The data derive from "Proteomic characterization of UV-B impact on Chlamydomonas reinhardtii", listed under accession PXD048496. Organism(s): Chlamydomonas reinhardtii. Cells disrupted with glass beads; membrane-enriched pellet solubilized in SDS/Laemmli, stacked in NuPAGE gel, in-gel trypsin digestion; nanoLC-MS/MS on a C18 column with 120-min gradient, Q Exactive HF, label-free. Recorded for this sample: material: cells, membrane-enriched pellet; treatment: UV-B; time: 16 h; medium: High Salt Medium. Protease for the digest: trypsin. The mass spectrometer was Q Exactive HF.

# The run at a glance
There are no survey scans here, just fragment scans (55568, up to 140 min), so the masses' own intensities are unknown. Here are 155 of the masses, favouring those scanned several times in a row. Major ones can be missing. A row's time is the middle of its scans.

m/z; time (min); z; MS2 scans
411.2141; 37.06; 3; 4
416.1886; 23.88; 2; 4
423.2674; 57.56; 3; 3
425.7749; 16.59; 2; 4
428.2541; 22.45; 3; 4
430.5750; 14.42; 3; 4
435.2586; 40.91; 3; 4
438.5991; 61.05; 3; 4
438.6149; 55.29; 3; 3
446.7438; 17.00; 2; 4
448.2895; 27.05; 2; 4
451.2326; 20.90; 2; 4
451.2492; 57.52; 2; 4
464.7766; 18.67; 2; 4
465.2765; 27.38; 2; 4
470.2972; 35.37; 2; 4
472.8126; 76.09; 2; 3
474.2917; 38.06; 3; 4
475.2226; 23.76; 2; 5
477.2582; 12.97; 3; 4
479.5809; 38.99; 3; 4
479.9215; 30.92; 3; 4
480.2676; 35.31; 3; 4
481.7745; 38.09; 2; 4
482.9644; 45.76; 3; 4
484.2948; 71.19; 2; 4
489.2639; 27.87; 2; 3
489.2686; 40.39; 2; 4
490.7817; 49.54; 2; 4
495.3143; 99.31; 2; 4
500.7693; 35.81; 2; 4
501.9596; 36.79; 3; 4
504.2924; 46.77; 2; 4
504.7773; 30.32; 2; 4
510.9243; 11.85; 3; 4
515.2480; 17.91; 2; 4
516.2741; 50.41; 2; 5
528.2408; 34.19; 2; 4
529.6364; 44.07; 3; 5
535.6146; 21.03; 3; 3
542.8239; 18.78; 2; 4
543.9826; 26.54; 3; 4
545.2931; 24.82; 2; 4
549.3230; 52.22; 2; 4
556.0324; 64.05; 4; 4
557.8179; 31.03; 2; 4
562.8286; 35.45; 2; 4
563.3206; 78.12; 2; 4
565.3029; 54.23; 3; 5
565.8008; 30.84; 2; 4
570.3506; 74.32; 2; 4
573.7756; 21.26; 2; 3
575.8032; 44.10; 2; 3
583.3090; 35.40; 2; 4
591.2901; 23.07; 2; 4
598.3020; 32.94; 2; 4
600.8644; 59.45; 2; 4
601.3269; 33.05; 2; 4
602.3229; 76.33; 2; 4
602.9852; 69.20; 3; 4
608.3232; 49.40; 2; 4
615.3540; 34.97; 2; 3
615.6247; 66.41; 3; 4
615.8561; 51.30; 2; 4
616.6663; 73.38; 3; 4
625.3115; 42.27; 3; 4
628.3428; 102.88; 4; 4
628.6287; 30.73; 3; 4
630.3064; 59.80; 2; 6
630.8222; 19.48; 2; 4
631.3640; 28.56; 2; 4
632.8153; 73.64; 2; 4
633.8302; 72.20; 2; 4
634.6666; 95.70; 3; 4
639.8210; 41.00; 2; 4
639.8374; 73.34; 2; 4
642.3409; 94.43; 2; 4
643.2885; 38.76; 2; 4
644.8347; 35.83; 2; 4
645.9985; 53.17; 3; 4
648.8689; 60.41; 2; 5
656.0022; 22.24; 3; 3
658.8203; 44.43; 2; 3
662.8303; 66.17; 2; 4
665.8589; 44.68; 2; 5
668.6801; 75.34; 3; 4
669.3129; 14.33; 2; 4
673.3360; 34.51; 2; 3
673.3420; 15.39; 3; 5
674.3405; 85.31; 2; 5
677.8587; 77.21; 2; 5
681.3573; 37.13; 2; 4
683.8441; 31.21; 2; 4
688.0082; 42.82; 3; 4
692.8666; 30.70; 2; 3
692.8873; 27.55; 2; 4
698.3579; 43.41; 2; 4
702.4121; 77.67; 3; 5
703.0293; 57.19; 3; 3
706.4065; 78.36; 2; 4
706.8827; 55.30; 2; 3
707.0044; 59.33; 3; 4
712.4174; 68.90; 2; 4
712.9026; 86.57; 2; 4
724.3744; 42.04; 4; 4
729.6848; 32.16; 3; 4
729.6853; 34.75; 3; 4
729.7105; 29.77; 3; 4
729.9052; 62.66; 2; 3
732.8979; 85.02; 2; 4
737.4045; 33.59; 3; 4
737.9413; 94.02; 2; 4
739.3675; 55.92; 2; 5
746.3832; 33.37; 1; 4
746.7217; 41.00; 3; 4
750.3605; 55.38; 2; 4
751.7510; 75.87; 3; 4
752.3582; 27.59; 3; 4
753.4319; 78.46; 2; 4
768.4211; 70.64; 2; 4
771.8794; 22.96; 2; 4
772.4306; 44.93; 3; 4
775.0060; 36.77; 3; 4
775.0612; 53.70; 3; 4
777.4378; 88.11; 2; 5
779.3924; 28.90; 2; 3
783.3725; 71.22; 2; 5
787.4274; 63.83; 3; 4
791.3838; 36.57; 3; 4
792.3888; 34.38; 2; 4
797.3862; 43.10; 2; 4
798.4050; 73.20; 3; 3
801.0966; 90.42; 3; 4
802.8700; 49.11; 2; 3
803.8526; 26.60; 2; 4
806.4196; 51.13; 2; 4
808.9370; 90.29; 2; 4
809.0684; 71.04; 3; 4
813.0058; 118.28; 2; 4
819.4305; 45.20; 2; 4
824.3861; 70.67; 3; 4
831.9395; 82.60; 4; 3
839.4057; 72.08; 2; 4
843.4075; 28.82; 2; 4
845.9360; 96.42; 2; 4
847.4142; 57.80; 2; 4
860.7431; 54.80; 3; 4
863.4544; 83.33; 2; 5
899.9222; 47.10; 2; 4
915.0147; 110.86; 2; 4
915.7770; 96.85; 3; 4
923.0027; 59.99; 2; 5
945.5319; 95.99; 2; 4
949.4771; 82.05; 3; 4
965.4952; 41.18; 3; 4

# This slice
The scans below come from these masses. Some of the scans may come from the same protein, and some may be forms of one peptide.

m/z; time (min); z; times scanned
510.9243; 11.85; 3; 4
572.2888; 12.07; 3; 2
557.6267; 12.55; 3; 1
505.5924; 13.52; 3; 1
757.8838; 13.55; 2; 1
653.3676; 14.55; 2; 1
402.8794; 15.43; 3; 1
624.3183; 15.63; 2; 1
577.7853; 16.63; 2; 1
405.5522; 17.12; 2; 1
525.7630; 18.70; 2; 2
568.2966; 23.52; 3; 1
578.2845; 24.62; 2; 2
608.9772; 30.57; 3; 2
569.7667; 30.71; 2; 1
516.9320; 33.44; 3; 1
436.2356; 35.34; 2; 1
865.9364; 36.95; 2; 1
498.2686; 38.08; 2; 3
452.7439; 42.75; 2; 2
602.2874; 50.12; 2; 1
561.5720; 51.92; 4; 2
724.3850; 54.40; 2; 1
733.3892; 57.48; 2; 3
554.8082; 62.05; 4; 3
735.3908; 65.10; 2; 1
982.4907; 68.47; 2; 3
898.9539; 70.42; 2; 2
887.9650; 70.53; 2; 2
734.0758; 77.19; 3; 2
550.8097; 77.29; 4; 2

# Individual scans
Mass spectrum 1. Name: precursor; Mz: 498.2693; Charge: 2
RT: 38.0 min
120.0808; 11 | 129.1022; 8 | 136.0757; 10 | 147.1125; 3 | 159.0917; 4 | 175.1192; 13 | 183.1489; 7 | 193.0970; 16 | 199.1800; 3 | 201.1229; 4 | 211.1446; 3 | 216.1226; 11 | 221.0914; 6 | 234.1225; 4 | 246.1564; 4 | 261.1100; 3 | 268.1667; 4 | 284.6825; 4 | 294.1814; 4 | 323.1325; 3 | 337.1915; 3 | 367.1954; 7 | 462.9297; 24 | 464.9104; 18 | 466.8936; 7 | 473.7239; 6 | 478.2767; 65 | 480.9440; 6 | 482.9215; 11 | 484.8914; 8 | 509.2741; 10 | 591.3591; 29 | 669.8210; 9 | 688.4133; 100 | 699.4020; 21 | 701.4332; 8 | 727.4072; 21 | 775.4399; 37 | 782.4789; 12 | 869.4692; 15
Labelled peaks: y6+ 688.41; y4+ 478.28; y7+ 775.44; y5+ 591.36; a2+ 193.10; y1+ 175.12; imm(F) 120.08; imm(Y) 136.08; internal-PI-CO 183.15; b2+ 221.09; internal-PIG 268.17; internal-PI 211.14
Rank 1: GYSPIGFVR - 99%

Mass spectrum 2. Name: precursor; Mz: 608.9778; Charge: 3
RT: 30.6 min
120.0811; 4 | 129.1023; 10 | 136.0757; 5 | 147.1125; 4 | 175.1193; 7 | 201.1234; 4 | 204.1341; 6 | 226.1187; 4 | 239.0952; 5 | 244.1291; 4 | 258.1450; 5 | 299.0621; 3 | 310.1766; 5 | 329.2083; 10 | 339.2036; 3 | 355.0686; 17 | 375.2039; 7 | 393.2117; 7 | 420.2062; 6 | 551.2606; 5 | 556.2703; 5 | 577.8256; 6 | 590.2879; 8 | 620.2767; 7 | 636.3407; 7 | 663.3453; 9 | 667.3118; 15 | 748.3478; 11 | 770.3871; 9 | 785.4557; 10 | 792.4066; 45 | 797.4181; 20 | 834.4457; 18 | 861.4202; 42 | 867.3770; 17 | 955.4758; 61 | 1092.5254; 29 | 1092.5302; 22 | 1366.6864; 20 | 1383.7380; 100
Labelled peaks: y9+ 955.48; y8+ 792.41; y10+ 1092.53; y1-H2O+ 129.10; y2+ 204.13; y4+ 420.21; imm(Y) 136.08; y5-H2O++ 258.15; y1+ 147.11; imm(F) 120.08
Rank 1: TGQTVFVHYTGTLTDGK - 90%

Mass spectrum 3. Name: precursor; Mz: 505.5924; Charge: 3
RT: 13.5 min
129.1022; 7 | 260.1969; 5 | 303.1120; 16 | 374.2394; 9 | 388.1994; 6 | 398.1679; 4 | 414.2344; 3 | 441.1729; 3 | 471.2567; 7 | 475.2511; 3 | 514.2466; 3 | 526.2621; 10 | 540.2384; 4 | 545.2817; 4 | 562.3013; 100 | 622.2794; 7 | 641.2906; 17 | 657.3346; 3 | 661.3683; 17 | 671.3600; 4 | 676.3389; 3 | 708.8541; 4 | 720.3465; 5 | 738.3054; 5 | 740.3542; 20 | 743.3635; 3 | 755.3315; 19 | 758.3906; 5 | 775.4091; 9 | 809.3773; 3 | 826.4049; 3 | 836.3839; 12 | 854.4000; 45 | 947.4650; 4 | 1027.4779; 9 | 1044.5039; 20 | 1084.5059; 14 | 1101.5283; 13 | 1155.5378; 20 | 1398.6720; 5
Labelled peaks: y5+ 562.30; b9+ 854.40; b8+ 740.35; y12-NH3+ 1155.54; y10+ 1044.50; y6+ 661.37; internal-GMN 303.11; y11-NH3+ 1084.51; y11+ 1101.53; b9-H2O+ 836.38; y3+ 374.24; y7+ 775.41; y10-NH3+ 1027.48; b5+ 471.26; y1-H2O+ 129.10; y14-NH3+ 1398.67; y7-NH3+ 758.39; y2+ 260.20; y5-NH3+ 545.28; y9+ 947.47; internal-PGDNVG 540.24; a9+ 826.40; y10-NH3++ 514.25; b4+ 414.23
Rank 1: VDKAGPGDNVGMNIK - 99%

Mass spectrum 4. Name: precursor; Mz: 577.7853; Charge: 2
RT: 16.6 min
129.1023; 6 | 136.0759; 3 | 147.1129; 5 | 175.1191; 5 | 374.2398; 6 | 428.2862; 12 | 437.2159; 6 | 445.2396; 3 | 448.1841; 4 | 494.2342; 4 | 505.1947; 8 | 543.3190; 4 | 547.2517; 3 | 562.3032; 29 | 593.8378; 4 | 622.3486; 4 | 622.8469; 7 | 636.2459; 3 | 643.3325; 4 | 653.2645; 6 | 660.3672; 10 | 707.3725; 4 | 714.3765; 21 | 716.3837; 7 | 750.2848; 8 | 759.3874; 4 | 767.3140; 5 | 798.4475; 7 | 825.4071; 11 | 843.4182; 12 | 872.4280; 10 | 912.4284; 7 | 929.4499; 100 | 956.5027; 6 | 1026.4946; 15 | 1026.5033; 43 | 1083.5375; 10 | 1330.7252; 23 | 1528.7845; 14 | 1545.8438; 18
Labelled peaks: y9+ 929.45; y10+ 1026.50; y5+ 562.30; y8+ 872.43; y9-NH3+ 912.43; y1-H2O+ 129.10; y3+ 374.24; y1+ 147.11
Rank 1: AGPGD(-18.01)NVGMNIK - 85%

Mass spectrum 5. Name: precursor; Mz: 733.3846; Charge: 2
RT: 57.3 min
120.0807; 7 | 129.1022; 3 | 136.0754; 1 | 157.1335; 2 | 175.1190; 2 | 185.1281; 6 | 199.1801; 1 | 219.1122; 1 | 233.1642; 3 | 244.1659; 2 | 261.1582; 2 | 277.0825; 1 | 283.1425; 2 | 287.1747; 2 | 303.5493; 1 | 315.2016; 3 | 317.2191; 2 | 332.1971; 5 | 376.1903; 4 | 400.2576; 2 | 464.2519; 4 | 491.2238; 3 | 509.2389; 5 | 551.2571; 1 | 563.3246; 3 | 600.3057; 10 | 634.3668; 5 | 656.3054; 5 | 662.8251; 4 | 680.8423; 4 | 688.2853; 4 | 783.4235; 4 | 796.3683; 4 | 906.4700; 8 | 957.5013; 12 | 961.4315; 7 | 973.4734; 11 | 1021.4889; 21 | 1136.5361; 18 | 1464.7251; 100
Labelled peaks: y10+ 1021.49; y10-CH4SO+ 957.50; y9+ 906.47; imm(F) 120.08; b2+ 185.13; b3+ 332.20; y6+ 634.37; y4+ 464.25; y5+ 563.32; y1-H2O+ 129.10; y4-CH4SO+ 400.26; a2+ 157.13; y3+ 317.22
Rank 1: IAFLDGNTAVM(+15.99)LGK - 90%

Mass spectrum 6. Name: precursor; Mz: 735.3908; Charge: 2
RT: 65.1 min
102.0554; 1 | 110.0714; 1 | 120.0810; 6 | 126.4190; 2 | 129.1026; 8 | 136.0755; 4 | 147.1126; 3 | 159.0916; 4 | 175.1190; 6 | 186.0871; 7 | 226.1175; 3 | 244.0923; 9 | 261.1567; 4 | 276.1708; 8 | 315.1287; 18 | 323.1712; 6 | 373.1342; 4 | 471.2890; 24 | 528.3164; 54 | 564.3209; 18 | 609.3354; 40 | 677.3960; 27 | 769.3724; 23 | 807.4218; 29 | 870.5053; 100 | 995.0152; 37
Labelled peaks: y10+ 870.51; y6+ 528.32; y5+ 471.29; b3+ 315.13; internal-NE 244.09; y1-H2O+ 129.10; b2+ 186.09; imm(W) 159.09; y3+ 261.16; y1+ 147.11; imm(E) 102.06
Rank 1: ANEWVSAALGPLGGK - 99%

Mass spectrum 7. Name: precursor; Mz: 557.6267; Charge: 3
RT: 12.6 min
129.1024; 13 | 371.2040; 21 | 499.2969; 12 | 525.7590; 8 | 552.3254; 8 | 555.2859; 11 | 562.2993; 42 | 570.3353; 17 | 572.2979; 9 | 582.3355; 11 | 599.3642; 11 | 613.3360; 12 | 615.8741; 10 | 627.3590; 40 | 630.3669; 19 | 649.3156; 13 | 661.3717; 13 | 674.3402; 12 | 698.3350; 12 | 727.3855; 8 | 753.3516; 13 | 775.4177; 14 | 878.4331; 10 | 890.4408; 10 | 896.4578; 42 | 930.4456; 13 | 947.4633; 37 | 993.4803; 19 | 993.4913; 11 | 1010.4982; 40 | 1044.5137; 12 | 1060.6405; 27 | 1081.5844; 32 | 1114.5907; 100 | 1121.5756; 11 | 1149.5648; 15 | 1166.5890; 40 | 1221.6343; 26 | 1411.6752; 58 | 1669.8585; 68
Relative to scan 3, the neutral mass is about 156.10 Da heavier. Recurring here: scan 3's y5+, y6+, y7+, y9+ and y10+. Shifted by that mass: that scan's b4+ to 570.34 (b5+ here), b5+ to 627.36 (b6+ here), b8+ to 896.46 (b9+ here), b9+ to 1010.50 (b10+ here).
Labelled peaks: b14+ 1411.68; b9+ 896.46; y5+ 562.30; b6+ 627.36; b10+ 1010.50; b12+ 1166.59; y9+ 947.46; b3+ 371.20; b10-NH3+ 993.48; b5+ 570.34; b12-NH3+ 1149.56; y7+ 775.42; y9-NH3+ 930.45; y1-H2O+ 129.10; b13++ 649.32; y6+ 661.37; y10+ 1044.51; b4+ 499.30; b11++ 555.29; a6+ 599.36; y8+ 890.44; b9-H2O+ 878.43; b5-H2O+ 552.33
Rank 1: RVDKAGPGDNVGMNIK - 99%

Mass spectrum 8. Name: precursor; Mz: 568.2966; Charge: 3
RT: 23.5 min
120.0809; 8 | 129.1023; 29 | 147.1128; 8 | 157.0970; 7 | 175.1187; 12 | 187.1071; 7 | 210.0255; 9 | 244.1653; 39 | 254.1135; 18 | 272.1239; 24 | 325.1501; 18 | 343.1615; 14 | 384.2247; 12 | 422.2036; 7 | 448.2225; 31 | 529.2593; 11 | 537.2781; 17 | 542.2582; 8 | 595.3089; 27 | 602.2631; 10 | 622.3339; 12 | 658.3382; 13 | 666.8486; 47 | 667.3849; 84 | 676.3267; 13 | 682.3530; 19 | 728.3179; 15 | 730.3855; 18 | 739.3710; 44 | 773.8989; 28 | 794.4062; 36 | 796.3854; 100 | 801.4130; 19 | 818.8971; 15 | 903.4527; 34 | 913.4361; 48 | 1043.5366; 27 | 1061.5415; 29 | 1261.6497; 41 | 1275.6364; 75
Labelled peaks: y13++ 666.85; y12+ 1261.65; y2+ 244.17; y9+ 903.45; a2+ 129.10; y15++ 773.90; b3+ 272.12; b3-H2O+ 254.11; y13-NH3++ 658.34; imm(F) 120.08; y1+ 147.11; b2+ 157.10
Rank 1: GVDVATTRPGDGVSFPK - 90%

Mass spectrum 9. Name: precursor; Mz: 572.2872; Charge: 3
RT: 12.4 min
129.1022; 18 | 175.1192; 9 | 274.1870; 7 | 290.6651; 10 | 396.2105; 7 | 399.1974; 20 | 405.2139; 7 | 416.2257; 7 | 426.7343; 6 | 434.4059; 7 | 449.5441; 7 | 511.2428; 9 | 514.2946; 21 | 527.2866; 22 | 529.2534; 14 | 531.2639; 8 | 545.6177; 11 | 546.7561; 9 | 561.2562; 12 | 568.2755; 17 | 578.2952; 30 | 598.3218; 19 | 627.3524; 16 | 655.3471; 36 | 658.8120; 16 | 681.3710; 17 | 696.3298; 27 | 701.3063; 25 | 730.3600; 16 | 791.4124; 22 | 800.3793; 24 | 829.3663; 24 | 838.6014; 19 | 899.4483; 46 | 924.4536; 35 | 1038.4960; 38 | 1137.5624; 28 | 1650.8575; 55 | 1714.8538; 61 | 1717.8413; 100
Labelled peaks: parent+ 1714.85; b10+ 1038.50; b6+ 655.35; b9+ 924.45; y5+ 578.30; b11+ 1137.56; b4+ 527.29; y7+ 791.41; y5-CH4SO+ 514.29; b3+ 399.20; b5+ 598.32; y1-H2O+ 129.10; a6+ 627.35; b5-H2O++ 290.67; b10-NH3++ 511.24; y7++ 396.21; b8++ 405.21
Rank 1: (+27.99)-RVDKAGPGDNVGM(+15.99)NIK - 85%

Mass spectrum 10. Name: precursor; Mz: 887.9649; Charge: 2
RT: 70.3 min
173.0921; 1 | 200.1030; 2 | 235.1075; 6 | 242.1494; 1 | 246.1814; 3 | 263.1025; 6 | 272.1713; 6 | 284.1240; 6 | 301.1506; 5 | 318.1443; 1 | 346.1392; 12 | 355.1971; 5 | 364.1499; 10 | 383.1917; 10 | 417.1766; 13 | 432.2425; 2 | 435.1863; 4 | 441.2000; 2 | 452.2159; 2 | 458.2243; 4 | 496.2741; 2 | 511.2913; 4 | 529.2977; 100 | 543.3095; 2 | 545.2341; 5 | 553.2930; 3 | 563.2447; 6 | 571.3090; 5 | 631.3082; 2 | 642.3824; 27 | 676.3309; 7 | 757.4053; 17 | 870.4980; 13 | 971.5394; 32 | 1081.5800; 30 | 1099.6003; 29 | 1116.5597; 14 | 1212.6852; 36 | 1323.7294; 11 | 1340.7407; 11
Labelled peaks: y5+ 529.30; y11+ 1212.69; y9+ 971.54; y10-H2O+ 1081.58; y10+ 1099.60; y6+ 642.38; y7+ 757.41; b4-H2O+ 417.18; y8+ 870.50; b3-H2O+ 346.14; y12+ 1340.74; b3+ 364.15; internal-DIPG 383.19; b6+ 676.33; b5+ 563.24; b2+ 263.10; internal-PGE 284.12; a2+ 235.11; internal-TAQ 301.15; b5-H2O+ 545.23; internal-QTLD 458.22; y5-H2O+ 511.29; b4+ 435.19; y2+ 246.18; internal-AQ 200.10; y4+ 432.24; internal-QI 242.15; internal-TA 173.09
Rank 1: DFTAQIQTLDIPGEVK - 99%

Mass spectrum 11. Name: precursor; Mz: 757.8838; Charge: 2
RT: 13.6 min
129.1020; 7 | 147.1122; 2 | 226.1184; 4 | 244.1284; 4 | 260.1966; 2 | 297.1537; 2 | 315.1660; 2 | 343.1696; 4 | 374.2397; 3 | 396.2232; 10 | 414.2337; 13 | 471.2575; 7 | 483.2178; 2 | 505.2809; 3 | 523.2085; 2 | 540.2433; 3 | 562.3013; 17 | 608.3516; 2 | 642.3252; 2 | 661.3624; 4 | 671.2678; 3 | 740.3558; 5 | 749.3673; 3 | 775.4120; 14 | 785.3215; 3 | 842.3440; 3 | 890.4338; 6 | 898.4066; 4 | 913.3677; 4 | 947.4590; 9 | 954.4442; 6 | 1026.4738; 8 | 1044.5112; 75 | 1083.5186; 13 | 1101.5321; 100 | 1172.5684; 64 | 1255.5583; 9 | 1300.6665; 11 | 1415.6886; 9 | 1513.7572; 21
Same neutral mass as scan 3, in a different charge state and at about the same time. Recurring here: that scan's y2+, y3+, y5+, y6+, y7+, y9+, y10+ and y11+.
Labelled peaks: y11+ 1101.53; y10+ 1044.51; y12+ 1172.57; y5+ 562.30; y7+ 775.41; b4+ 414.23; y11-H2O+ 1083.52; y13+ 1300.67; b4-H2O+ 396.22; b13+ 1255.56; y14+ 1415.69; y9+ 947.46; y1-H2O+ 129.10; b5+ 471.26; y8+ 890.43; b8+ 740.36; internal-DK 244.13; internal-AGP 226.12; y6+ 661.36; y3+ 374.24; parent-NH3++ 749.37; y4+ 505.28; internal-PGDNVG 540.24; internal-PGDNV 483.22; internal-DKA 315.17; y2+ 260.20; y1+ 147.11; y13-NH3++ 642.33
Rank 1: VDKAGPGDNVGMNIK - 99%

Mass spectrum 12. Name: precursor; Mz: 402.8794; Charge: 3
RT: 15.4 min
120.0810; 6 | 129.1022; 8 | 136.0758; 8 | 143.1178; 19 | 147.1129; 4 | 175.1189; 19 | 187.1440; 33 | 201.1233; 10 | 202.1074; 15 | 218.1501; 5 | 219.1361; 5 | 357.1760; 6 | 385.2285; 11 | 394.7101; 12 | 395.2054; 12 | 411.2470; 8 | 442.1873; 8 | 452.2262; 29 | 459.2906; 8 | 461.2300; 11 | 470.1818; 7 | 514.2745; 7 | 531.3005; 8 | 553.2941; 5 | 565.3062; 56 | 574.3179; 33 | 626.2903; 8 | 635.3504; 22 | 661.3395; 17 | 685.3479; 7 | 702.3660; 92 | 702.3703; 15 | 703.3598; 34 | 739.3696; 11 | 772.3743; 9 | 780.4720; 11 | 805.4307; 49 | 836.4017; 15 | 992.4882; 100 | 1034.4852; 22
Labelled peaks: y8+ 992.49; a2+ 187.14; y7-H2O++ 452.23; y1+ 175.12; y5-NH3+ 661.34; y6-NH3++ 395.21; y6-H2O++ 394.71; y3-NH3+ 385.23; y7++ 461.23; y4+ 531.30; y4-NH3+ 514.27; imm(F) 120.08; y9++ 553.29
Rank 1: TIADQFEARR - 99%

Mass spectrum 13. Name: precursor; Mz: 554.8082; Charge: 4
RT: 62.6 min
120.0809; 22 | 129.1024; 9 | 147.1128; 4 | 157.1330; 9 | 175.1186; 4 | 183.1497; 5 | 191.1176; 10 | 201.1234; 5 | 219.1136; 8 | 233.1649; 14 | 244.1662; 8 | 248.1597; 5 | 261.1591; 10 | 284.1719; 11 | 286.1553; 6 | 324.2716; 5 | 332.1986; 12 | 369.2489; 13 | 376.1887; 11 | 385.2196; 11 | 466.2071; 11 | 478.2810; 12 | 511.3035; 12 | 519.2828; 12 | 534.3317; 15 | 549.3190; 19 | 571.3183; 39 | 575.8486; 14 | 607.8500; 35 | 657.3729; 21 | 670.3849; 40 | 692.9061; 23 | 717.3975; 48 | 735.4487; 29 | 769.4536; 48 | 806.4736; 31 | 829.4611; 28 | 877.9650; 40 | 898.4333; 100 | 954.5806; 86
Labelled peaks: y9+ 954.58; y7+ 769.45; y17-NH3++ 877.97; y6+ 670.38; y5+ 571.32; y11++ 607.85; y13++ 692.91; imm(F) 120.08; y12++ 657.37; y10++ 534.33; y11-CH4SO++ 575.85; internal-FL-CO 233.16; b3+ 332.20; y2+ 284.17; internal-FLD 376.19; y3+ 385.22; internal-FL 261.16; internal-AF-CO 191.12; y1-H2O+ 129.10; a2+ 157.13; internal-AF 219.11; internal-VT 201.12; y1+ 147.11
Rank 1: IAFLDGNTAVM(+15.99)LGKVVSVTHK - 99%

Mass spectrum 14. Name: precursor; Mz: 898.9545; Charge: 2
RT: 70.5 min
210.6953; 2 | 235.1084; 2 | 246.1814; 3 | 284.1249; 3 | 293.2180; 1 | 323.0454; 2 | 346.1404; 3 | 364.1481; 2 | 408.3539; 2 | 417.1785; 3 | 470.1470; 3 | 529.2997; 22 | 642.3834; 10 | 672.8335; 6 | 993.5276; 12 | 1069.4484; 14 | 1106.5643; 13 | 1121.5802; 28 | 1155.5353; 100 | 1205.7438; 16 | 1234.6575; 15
Labelled peaks: b10+ 1155.54; y10+ 1121.58; y5+ 529.30; y11+ 1234.66; y9+ 993.53; y6+ 642.38; internal-PGE 284.12; b3-H2O+ 346.14; b4-H2O+ 417.18; y2+ 246.18; b3+ 364.15; a2+ 235.11
Rank 1: DFTAQIQTLDIPGEVK plus a sodium ion in place of a proton (+21.982 Da), site not determined - 40%

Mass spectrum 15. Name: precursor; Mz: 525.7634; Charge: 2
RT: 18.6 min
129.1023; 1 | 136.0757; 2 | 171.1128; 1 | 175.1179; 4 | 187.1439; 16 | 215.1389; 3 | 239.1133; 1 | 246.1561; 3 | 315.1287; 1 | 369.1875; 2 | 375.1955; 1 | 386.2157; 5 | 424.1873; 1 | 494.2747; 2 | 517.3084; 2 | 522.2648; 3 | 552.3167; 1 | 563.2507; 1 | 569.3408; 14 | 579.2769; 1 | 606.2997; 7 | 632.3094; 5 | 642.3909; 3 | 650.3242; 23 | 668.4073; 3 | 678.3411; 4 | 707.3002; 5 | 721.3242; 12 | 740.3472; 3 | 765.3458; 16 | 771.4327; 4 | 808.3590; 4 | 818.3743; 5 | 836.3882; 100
Against scan 12, the neutral mass is about 156.10 Da lighter. Shared peaks include scan 12's y1+. Shifted by that mass: that scan's y4+ to 375.20 (y3+ here), y8+ to 836.39 (y7+ here).
Labelled peaks: y7+ 836.39; y5+ 650.32; y6+ 765.35; a2+ 187.14; y7-H2O+ 818.37; y5-H2O+ 632.31; y1+ 175.12; b2+ 215.14; y4+ 522.26; y2+ 246.16; y3+ 375.20; internal-ADQ 315.13
Rank 1: TIADQFEAR - 99%

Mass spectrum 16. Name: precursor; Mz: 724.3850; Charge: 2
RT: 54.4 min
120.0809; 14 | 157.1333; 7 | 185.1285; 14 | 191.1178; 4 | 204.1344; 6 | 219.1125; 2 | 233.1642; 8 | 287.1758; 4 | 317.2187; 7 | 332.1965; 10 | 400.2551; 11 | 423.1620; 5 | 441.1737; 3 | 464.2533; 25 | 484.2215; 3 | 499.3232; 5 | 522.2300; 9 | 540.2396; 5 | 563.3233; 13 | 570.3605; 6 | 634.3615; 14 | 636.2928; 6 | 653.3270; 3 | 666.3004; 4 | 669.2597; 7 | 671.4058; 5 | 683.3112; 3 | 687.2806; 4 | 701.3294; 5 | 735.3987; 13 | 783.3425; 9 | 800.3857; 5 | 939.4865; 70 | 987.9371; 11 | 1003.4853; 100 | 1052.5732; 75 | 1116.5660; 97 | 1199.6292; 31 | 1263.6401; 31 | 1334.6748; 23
Compared with scan 5, the neutral mass is about 18.00 Da lighter. Recurring here: scan 5's b2+, b3+, y3+, y4+, y5+ and y6+. Moved by the same mass: scan 5's y10+ to 1003.49.
Labelled peaks: y10+ 1003.49; y11+ 1116.57; y11-CH4SO+ 1052.57; y10-CH4SO+ 939.49; y12+ 1263.64; y4+ 464.25; y13+ 1334.67; imm(F) 120.08; b2+ 185.13; y6+ 634.36; y7+ 735.40; y5+ 563.32; y4-CH4SO+ 400.26; b3+ 332.20; y3+ 317.22; a2+ 157.13; y2+ 204.13; y6-CH4SO+ 570.36; y7-CH4SO+ 671.41; y5-CH4SO+ 499.32; internal-AF-CO 191.12; internal-AF 219.11
Rank 1: IAFLD(-18.01)GNTAVM(+15.99)LGK - 85%

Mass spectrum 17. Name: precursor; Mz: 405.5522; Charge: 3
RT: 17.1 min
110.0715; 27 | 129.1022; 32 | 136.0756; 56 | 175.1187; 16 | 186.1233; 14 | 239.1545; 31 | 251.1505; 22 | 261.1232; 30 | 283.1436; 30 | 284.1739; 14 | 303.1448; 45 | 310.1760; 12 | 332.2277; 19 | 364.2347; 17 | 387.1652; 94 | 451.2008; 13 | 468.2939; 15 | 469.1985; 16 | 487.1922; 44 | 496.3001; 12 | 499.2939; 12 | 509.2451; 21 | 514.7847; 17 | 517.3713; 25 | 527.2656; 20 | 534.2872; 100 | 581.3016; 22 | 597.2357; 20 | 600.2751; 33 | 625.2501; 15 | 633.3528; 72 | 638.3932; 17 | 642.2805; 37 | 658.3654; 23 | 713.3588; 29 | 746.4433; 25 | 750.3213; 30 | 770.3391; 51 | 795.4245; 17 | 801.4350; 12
Labelled peaks: y5+ 534.29; y6+ 633.35; imm(Y) 136.08; y1-H2O+ 129.10; a2+ 283.14; y7+ 746.44; y3+ 332.23; b4-H2O+ 451.20
Rank 1: YFGTLVSDGKK - 90%

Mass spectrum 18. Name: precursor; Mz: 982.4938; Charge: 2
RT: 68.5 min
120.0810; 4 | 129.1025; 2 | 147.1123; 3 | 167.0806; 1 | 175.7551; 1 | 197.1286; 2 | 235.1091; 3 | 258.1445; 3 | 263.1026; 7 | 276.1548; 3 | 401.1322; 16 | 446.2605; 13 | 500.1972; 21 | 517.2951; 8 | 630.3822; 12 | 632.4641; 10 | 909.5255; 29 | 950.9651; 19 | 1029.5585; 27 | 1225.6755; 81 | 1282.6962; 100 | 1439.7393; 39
Labelled peaks: y13+ 1282.70; y12+ 1225.68; y10+ 1029.56; y4+ 446.26; y6+ 630.38; y5+ 517.30; b2+ 263.10; imm(F) 120.08; y2+ 276.15; y2-H2O+ 258.14; a2+ 235.11; y1+ 147.11; internal-PV 197.13; y1-H2O+ 129.10
Rank 1: FDFSNAGPVEAAQLAAVEK - 99%

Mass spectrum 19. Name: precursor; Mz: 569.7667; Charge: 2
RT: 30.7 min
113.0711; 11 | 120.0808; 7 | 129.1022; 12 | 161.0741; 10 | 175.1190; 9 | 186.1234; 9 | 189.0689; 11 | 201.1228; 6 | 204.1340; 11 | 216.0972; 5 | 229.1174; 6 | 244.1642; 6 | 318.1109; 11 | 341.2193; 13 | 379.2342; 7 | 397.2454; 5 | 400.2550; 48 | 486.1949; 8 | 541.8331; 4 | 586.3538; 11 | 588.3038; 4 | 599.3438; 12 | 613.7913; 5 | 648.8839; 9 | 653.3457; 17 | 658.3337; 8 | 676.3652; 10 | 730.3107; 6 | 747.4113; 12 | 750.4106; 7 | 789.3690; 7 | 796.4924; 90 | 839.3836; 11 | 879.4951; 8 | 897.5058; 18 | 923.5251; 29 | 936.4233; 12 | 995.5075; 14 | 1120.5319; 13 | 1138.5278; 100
Labelled peaks: parent+ 1138.53; y5+ 653.35; y8+ 995.51; y1+ 175.12; b4+ 486.19; imm(F) 120.08; b6+ 730.31
Rank 1: (+27.99)-DRGEPFSFR - 25%

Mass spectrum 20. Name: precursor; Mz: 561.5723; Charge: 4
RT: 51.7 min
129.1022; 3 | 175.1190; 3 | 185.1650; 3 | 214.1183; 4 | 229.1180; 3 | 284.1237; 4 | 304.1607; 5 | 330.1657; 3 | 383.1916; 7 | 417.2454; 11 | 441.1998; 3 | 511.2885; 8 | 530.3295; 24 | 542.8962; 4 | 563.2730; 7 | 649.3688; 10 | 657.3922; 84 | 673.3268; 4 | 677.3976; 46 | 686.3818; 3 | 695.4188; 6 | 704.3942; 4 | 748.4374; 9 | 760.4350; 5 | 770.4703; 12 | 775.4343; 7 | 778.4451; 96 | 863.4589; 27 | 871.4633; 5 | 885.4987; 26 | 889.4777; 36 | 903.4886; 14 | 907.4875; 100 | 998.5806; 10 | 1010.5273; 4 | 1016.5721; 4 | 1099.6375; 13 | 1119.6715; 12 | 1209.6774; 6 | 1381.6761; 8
Labelled peaks: y6+ 657.39; y8+ 885.50; b8+ 903.49; y10+ 1099.64; y7+ 770.47; y9+ 998.58; internal-PGEVK 511.29; internal-DIPG 383.19; b7+ 775.43; y11-H2O+ 1209.68; internal-PGE 284.12; b6+ 704.39; b9+ 1016.57; y1-H2O+ 129.10; internal-TLD 330.17; b6-H2O+ 686.38; a2+ 185.17
Rank 1: IVKDFTAQIQTLDIPGEVKK - 90%
Probable co-eluting peptide: GGVETFLLER/2 at m/z 560.80, with y1+ 175.12; b3+ 214.12; y2+ 304.16; y3+ 417.25; y4+ 530.33; y5+ 677.40; y6+ 778.45; y7+ 907.49

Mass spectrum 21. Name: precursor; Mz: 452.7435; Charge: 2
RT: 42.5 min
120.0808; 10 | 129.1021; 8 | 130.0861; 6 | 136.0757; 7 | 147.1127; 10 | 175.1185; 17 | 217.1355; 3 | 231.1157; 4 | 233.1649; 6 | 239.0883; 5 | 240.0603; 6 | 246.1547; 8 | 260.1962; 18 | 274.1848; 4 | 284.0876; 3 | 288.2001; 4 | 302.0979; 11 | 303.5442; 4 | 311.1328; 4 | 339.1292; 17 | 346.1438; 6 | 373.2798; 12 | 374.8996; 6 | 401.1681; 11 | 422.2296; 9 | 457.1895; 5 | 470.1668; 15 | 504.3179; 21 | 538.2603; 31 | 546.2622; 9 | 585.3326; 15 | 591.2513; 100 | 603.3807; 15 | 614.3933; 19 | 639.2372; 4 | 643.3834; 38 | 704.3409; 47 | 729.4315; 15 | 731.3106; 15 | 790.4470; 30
Labelled peaks: y4+ 504.32; y2+ 260.20; y5+ 603.38; y3+ 373.28; b3+ 302.10; b4+ 401.17; y1+ 147.11; y1-H2O+ 129.10; y1-NH3+ 130.09; b3-H2O+ 284.09
Rank 1: (+27.99)-TGDVMILK - 85%

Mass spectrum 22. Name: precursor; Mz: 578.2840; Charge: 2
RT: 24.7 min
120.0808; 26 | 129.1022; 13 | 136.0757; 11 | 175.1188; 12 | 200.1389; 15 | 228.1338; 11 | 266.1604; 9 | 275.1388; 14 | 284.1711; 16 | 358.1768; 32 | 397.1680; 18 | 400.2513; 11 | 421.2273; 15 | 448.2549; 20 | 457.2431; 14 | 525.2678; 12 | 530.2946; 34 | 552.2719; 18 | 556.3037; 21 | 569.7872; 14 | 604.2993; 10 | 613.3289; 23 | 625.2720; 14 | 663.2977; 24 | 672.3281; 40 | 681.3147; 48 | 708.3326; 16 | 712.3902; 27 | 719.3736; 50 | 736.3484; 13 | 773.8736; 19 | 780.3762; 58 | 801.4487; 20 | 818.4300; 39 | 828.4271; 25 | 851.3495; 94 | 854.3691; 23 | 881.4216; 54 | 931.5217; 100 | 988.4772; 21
Labelled peaks: y6+ 780.38; y7+ 881.42; y5+ 681.31; b3-H2O+ 358.18; imm(F) 120.08; y5-H2O+ 663.30; y4+ 552.27; y2+ 284.17; y3+ 421.23; b4-H2O+ 457.24; b2+ 275.14; y1-H2O+ 129.10; b5+ 604.30; y2-H2O+ 266.16
Rank 1: (+27.99)-VFTVEMHHK - 90%

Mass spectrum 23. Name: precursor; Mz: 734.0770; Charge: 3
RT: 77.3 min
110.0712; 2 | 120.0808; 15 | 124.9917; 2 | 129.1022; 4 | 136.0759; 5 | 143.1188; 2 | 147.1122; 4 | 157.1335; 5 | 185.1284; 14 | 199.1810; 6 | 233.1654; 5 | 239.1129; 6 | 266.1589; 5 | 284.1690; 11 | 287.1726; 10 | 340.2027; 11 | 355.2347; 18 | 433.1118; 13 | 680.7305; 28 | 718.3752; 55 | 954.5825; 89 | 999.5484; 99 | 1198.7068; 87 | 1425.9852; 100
Against scan 13, the neutral mass is about 15.99 Da lighter. The peaks in common include scan 13's y1+, y2+ and y9+.
Labelled peaks: y19-H2O++ 999.55; y9+ 954.58; y11+ 1198.71; imm(F) 120.08; b2+ 185.13; y2+ 284.17; internal-TH 239.11; y2-H2O+ 266.16; a2+ 157.13; y1-H2O+ 129.10; y1+ 147.11; imm(H) 110.07
Rank 1: IAFLDGNTAVMLGKVVSVTHK - 90%

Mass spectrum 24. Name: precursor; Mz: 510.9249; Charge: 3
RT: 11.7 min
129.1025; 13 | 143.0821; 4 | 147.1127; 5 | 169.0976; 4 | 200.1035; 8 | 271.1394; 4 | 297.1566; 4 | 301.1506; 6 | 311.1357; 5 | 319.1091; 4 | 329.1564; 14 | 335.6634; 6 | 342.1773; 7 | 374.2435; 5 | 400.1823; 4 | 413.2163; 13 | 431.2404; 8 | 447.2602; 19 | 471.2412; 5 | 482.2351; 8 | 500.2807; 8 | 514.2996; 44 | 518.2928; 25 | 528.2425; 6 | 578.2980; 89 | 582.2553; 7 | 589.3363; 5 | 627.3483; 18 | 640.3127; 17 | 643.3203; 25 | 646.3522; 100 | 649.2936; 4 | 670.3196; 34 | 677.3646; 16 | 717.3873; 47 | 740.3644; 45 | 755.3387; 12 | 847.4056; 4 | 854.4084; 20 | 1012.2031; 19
Compared with scan 3, this peptide measures about 16.00 Da heavier. The peaks in common include scan 3's b8+, b9+ and y3+. Moved by the same mass: that scan's y5+ to 578.30, y6+ to 677.36.
Labelled peaks: y5+ 578.30; b8+ 740.36; y5-CH4SO+ 514.30; b9+ 854.41; y6+ 677.36; y1-H2O+ 129.10; y9++ 482.24; y3+ 374.24; y1+ 147.11; internal-GM(+15.99)N 319.11; internal-NVG 271.14
Rank 1: VDKAGPGDNVGM(+15.99)NIK - 90%

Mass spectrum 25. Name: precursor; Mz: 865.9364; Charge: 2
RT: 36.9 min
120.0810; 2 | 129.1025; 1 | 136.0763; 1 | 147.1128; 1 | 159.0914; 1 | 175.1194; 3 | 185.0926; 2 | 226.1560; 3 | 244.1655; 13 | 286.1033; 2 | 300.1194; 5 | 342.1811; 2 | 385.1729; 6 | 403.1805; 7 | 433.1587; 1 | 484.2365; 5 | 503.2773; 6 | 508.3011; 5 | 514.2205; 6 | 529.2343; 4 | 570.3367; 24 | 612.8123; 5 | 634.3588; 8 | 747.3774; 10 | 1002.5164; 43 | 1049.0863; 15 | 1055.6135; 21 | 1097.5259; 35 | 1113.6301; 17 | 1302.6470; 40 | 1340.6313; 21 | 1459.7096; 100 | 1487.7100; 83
Labelled peaks: a15+ 1459.71; b15+ 1487.71; b11+ 1097.53; b14+ 1340.63; y2+ 244.17; y6+ 634.36; b3+ 300.12; y2-H2O+ 226.16; b2+ 185.09; imm(F) 120.08; y1+ 147.11; y1-H2O+ 129.10
Rank 1: (+27.99)-GVDVATTRPGDGVSFPK - 35%

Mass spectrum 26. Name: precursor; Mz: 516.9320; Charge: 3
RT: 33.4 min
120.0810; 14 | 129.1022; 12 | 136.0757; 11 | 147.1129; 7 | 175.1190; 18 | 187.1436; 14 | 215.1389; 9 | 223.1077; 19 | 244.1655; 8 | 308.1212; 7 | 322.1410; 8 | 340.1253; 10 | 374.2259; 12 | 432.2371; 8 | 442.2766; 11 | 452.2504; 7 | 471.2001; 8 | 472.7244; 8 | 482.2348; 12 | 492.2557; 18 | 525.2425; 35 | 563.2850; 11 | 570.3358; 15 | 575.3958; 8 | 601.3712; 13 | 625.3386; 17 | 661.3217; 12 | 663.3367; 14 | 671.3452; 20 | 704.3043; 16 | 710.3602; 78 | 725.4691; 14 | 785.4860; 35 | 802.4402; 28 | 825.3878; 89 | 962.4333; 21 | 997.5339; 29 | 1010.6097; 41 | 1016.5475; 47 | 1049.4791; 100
Labelled peaks: y9+ 1049.48; y7+ 825.39; y6+ 710.36; y9++ 525.24; y1+ 175.12; y4+ 492.26; imm(F) 120.08; internal-TL-CO 187.14; imm(Y) 136.08; internal-SHD 340.13; internal-TL 215.14; internal-HDFA 471.20; y8-H2O++ 472.72
Rank 1: ATLTISHDFAYGPR - 99%

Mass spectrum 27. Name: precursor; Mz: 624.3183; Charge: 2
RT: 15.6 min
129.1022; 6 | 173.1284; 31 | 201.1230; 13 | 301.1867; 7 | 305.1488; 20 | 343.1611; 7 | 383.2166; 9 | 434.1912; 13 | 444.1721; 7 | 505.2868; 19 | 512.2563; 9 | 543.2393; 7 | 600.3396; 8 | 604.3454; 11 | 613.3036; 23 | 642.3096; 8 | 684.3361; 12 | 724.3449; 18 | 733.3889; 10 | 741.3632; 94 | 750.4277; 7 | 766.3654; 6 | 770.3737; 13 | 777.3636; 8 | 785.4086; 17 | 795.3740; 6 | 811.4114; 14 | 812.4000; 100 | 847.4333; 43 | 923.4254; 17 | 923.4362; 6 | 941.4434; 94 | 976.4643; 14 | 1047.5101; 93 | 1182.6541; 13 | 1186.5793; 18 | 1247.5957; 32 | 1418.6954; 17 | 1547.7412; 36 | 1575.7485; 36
Labelled peaks: y9+ 1047.51; y7+ 847.43; a2+ 173.13; y8+ 976.46; b2+ 201.12; y5+ 604.35; y6+ 733.39; internal-NEV 343.16; internal-AENE 444.17; y1-H2O+ 129.10
Rank 1: TVAENEVVQMK - 99%

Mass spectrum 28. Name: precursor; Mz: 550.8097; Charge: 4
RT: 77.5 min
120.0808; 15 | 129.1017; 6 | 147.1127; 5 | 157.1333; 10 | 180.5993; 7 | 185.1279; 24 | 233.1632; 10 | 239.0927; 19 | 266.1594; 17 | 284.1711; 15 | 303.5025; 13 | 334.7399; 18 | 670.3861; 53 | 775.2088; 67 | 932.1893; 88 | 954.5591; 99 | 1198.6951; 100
The same neutral mass as scan 23, in a different charge state and at about the same time. Recurring here: scan 23's b2+, y1+, y2+ and y11+.
Labelled peaks: y11+ 1198.70; y6+ 670.39; b2+ 185.13; y2-H2O+ 266.16; y2+ 284.17; imm(F) 120.08; a2+ 157.13; y1-H2O+ 129.10; y1+ 147.11
Rank 1: IAFLDGNTAVMLGKVVSVTHK - 90%

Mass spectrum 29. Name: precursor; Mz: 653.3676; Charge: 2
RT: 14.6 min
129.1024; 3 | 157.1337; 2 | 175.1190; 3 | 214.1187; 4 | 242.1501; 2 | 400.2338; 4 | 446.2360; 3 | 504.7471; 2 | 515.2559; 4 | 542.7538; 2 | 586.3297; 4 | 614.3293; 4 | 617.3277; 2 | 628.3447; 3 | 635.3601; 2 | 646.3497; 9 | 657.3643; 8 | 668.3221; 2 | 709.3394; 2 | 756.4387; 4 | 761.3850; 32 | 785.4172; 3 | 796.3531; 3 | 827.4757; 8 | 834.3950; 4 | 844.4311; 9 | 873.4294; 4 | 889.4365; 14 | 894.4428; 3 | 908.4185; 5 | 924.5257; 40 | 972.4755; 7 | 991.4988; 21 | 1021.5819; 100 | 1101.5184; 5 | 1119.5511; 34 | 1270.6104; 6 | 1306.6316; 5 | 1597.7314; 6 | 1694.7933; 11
Labelled peaks: y11+ 1021.58; y10+ 924.53; y9+ 827.48; y7+ 657.36; y8+ 756.44; b3+ 214.12; y6+ 586.33; y1+ 175.12; internal-AVA 242.15
Rank 1: AAAAPPAVATAAAPR - 99%

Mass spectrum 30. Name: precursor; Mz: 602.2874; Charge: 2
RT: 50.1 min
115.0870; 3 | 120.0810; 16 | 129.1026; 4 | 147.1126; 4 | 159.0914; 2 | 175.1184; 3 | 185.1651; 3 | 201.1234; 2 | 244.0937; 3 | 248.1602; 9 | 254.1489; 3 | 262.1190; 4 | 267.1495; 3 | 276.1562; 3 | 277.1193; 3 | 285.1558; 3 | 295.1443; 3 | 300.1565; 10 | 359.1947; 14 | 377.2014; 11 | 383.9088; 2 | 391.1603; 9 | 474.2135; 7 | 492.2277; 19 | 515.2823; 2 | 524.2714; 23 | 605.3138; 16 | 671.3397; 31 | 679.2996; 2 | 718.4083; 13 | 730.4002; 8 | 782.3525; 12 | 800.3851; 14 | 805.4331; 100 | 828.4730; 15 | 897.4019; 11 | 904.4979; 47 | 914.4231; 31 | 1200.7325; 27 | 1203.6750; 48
Labelled peaks: y5+ 671.34; y7+ 914.42; y4+ 524.27; imm(F) 120.08; y6+ 800.39; y3-H2O+ 359.19; y3+ 377.20; y7-NH3+ 897.40; y2+ 248.16; internal-FNE 391.16; y1+ 147.11; y1-H2O+ 129.10; a2+ 115.09
Rank 1: AAFNEFFETK - 99%
Probable co-eluting peptide: ADIVSLIDTEK/2 at m/z 602.33, with y2+ 276.16; b3+ 300.16; y4+ 492.23; y5+ 605.31; y7+ 805.43; y8+ 904.50

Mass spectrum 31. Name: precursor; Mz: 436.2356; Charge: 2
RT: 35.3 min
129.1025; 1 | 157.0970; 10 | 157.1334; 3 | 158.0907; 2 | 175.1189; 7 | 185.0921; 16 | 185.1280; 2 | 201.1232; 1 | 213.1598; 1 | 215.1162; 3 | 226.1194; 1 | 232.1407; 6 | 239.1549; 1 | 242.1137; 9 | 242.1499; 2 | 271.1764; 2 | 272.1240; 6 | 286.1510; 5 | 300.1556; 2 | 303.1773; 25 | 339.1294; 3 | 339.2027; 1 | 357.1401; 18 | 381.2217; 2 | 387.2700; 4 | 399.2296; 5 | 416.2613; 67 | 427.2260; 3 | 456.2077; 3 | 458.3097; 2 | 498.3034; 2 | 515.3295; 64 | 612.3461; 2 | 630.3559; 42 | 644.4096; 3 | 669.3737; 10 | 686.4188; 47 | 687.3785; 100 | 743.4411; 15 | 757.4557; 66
Labelled peaks: y7+ 687.38; y4+ 416.26; y5+ 515.33; y6+ 630.36; y3+ 303.18; b4+ 357.14; b2+ 185.09; y7-H2O+ 669.37; a2+ 157.10; b3+ 242.11; y1+ 175.12; internal-VGD 272.12; y2+ 232.14; y3-NH3+ 286.15; internal-LA-CO 157.13; b5+ 456.21; y2-NH3+ 215.12; parent-H2O++ 427.23; b4-H2O+ 339.13; internal-LA 185.13; y1-NH3+ 158.09; y5-NH3+ 498.30; y6-H2O+ 612.35; internal-LAG 242.15; internal-VL 213.16
Rank 1: (+27.99)-GVGDVLAGR - 85%

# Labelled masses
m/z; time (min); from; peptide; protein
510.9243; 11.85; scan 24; VDKAGPGDNVGM(+15.99)NIK; Elongation factor Tu, chloroplastic (A0A2K3D3E1)
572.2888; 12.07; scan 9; (+27.99)-RVDKAGPGDNVGM(+15.99)NIK; Elongation factor Tu, chloroplastic (A0A2K3D3E1)
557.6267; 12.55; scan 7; RVDKAGPGDNVGMNIK; Elongation factor Tu, chloroplastic (A0A2K3D3E1)
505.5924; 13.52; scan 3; VDKAGPGDNVGMNIK; Elongation factor Tu, chloroplastic (A0A2K3D3E1)
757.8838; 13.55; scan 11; VDKAGPGDNVGMNIK; Elongation factor Tu, chloroplastic (A0A2K3D3E1)
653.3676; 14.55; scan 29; AAAAPPAVATAAAPR; MIP18 family-like domain-containing protein (A0A2K3E7Q4)
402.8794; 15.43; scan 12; TIADQFEARR; Ribosomal protein L19 (A8IA18)
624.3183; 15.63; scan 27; TVAENEVVQMK; ABC transporter domain-containing protein (A0A2K3D802)
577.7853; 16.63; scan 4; AGPGD(-18.01)NVGMNIK; Elongation factor Tu, chloroplastic (A0A2K3D3E1)
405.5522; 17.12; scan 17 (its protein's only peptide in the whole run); YFGTLVSDGKK; Inositol polyphosphate multikinase (A8IYR0) (rests on one peptide)
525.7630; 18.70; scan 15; TIADQFEAR; Ribosomal protein L19 (A8IA18)
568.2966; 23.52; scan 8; GVDVATTRPGDGVSFPK; peptidylprolyl isomerase (A8HUK0)
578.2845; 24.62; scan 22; (+27.99)-VFTVEMHHK; Elongation factor Tu, chloroplastic (A0A2K3D3E1)
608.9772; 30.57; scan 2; TGQTVFVHYTGTLTDGK; peptidylprolyl isomerase (A8HUK0)
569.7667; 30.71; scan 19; (+27.99)-DRGEPFSFR (only a guess); peptidylprolyl isomerase (A8HUK0), if the peptide is right
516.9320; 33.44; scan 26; ATLTISHDFAYGPR; peptidylprolyl isomerase (A8HUK0)
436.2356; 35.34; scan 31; (+27.99)-GVGDVLAGR; Elongation factor Tu, chloroplastic (A0A2K3D3E1)
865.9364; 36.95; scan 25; (+27.99)-GVDVATTRPGDGVSFPK (only a guess); peptidylprolyl isomerase (A8HUK0), if the peptide is right
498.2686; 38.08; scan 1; GYSPIGFVR; Elongation factor Tu, chloroplastic (A0A2K3D3E1)
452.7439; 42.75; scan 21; (+27.99)-TGDVMILK; Elongation factor Tu, chloroplastic (A0A2K3D3E1)
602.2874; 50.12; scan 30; AAFNEFFETK; Alanine--tRNA ligase (A0A2K3E3Y9)
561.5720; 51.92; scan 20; IVKDFTAQIQTLDIPGEVKK; Elongation factor Tu, chloroplastic (A0A2K3D3E1)
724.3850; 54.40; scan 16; IAFLD(-18.01)GNTAVM(+15.99)LGK; Elongation factor Tu, chloroplastic (A0A2K3D3E1)
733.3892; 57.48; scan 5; IAFLDGNTAVM(+15.99)LGK; Elongation factor Tu, chloroplastic (A0A2K3D3E1)
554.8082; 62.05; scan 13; IAFLDGNTAVM(+15.99)LGKVVSVTHK; Elongation factor Tu, chloroplastic (A0A2K3D3E1)
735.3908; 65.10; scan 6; ANEWVSAALGPLGGK; Alanine--tRNA ligase (A0A2K3E3Y9)
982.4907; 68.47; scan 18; FDFSNAGPVEAAQLAAVEK; Alanine--tRNA ligase (A0A2K3E3Y9)
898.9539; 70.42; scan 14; DFTAQIQTLDIPGEVK + a sodium ion in place of a proton (+21.982 Da) (site open) (only a guess); Elongation factor Tu, chloroplastic (A0A2K3D3E1), if the peptide is right
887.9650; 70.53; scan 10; DFTAQIQTLDIPGEVK; Elongation factor Tu, chloroplastic (A0A2K3D3E1)
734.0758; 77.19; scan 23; IAFLDGNTAVMLGKVVSVTHK; Elongation factor Tu, chloroplastic (A0A2K3D3E1)
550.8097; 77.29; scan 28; IAFLDGNTAVMLGKVVSVTHK; Elongation factor Tu, chloroplastic (A0A2K3D3E1)

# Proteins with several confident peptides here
- Scans 1, 3, 4, 5, 7, 9, 10, 11, 13, 16, 20, 21, 22, 23, 24, 28 and 31: 11 peptides of Elongation factor Tu, chloroplastic (CHLRE_12g498600v5, A0A2K3D3E1). These scans cover residues 310-318, 346-370, 380-387, 394-422 and 482-502 of its 502 residues. Scan 14 may belong here too.
- Scans 2, 8 and 26: 3 peptides of peptidylprolyl isomerase (CHLRE_13g586300v5, A8HUK0). These scans cover residues 2-35 and 73-86 of its 108 residues. Scans 19 and 25 may belong here too.
- Scans 6, 18 and 30: 3 peptides of Alanine--tRNA ligase (CHLRE_02g143200v5, A0A2K3E3Y9). These scans cover residues 229-238, 842-860 and 1117-1131 of its 1164 residues.
- Scans 12 and 15: 2 peptides of Ribosomal protein L19 (CHLRE_02g075700v5, A8IA18). These scans cover residues 154-163 of its 200 residues.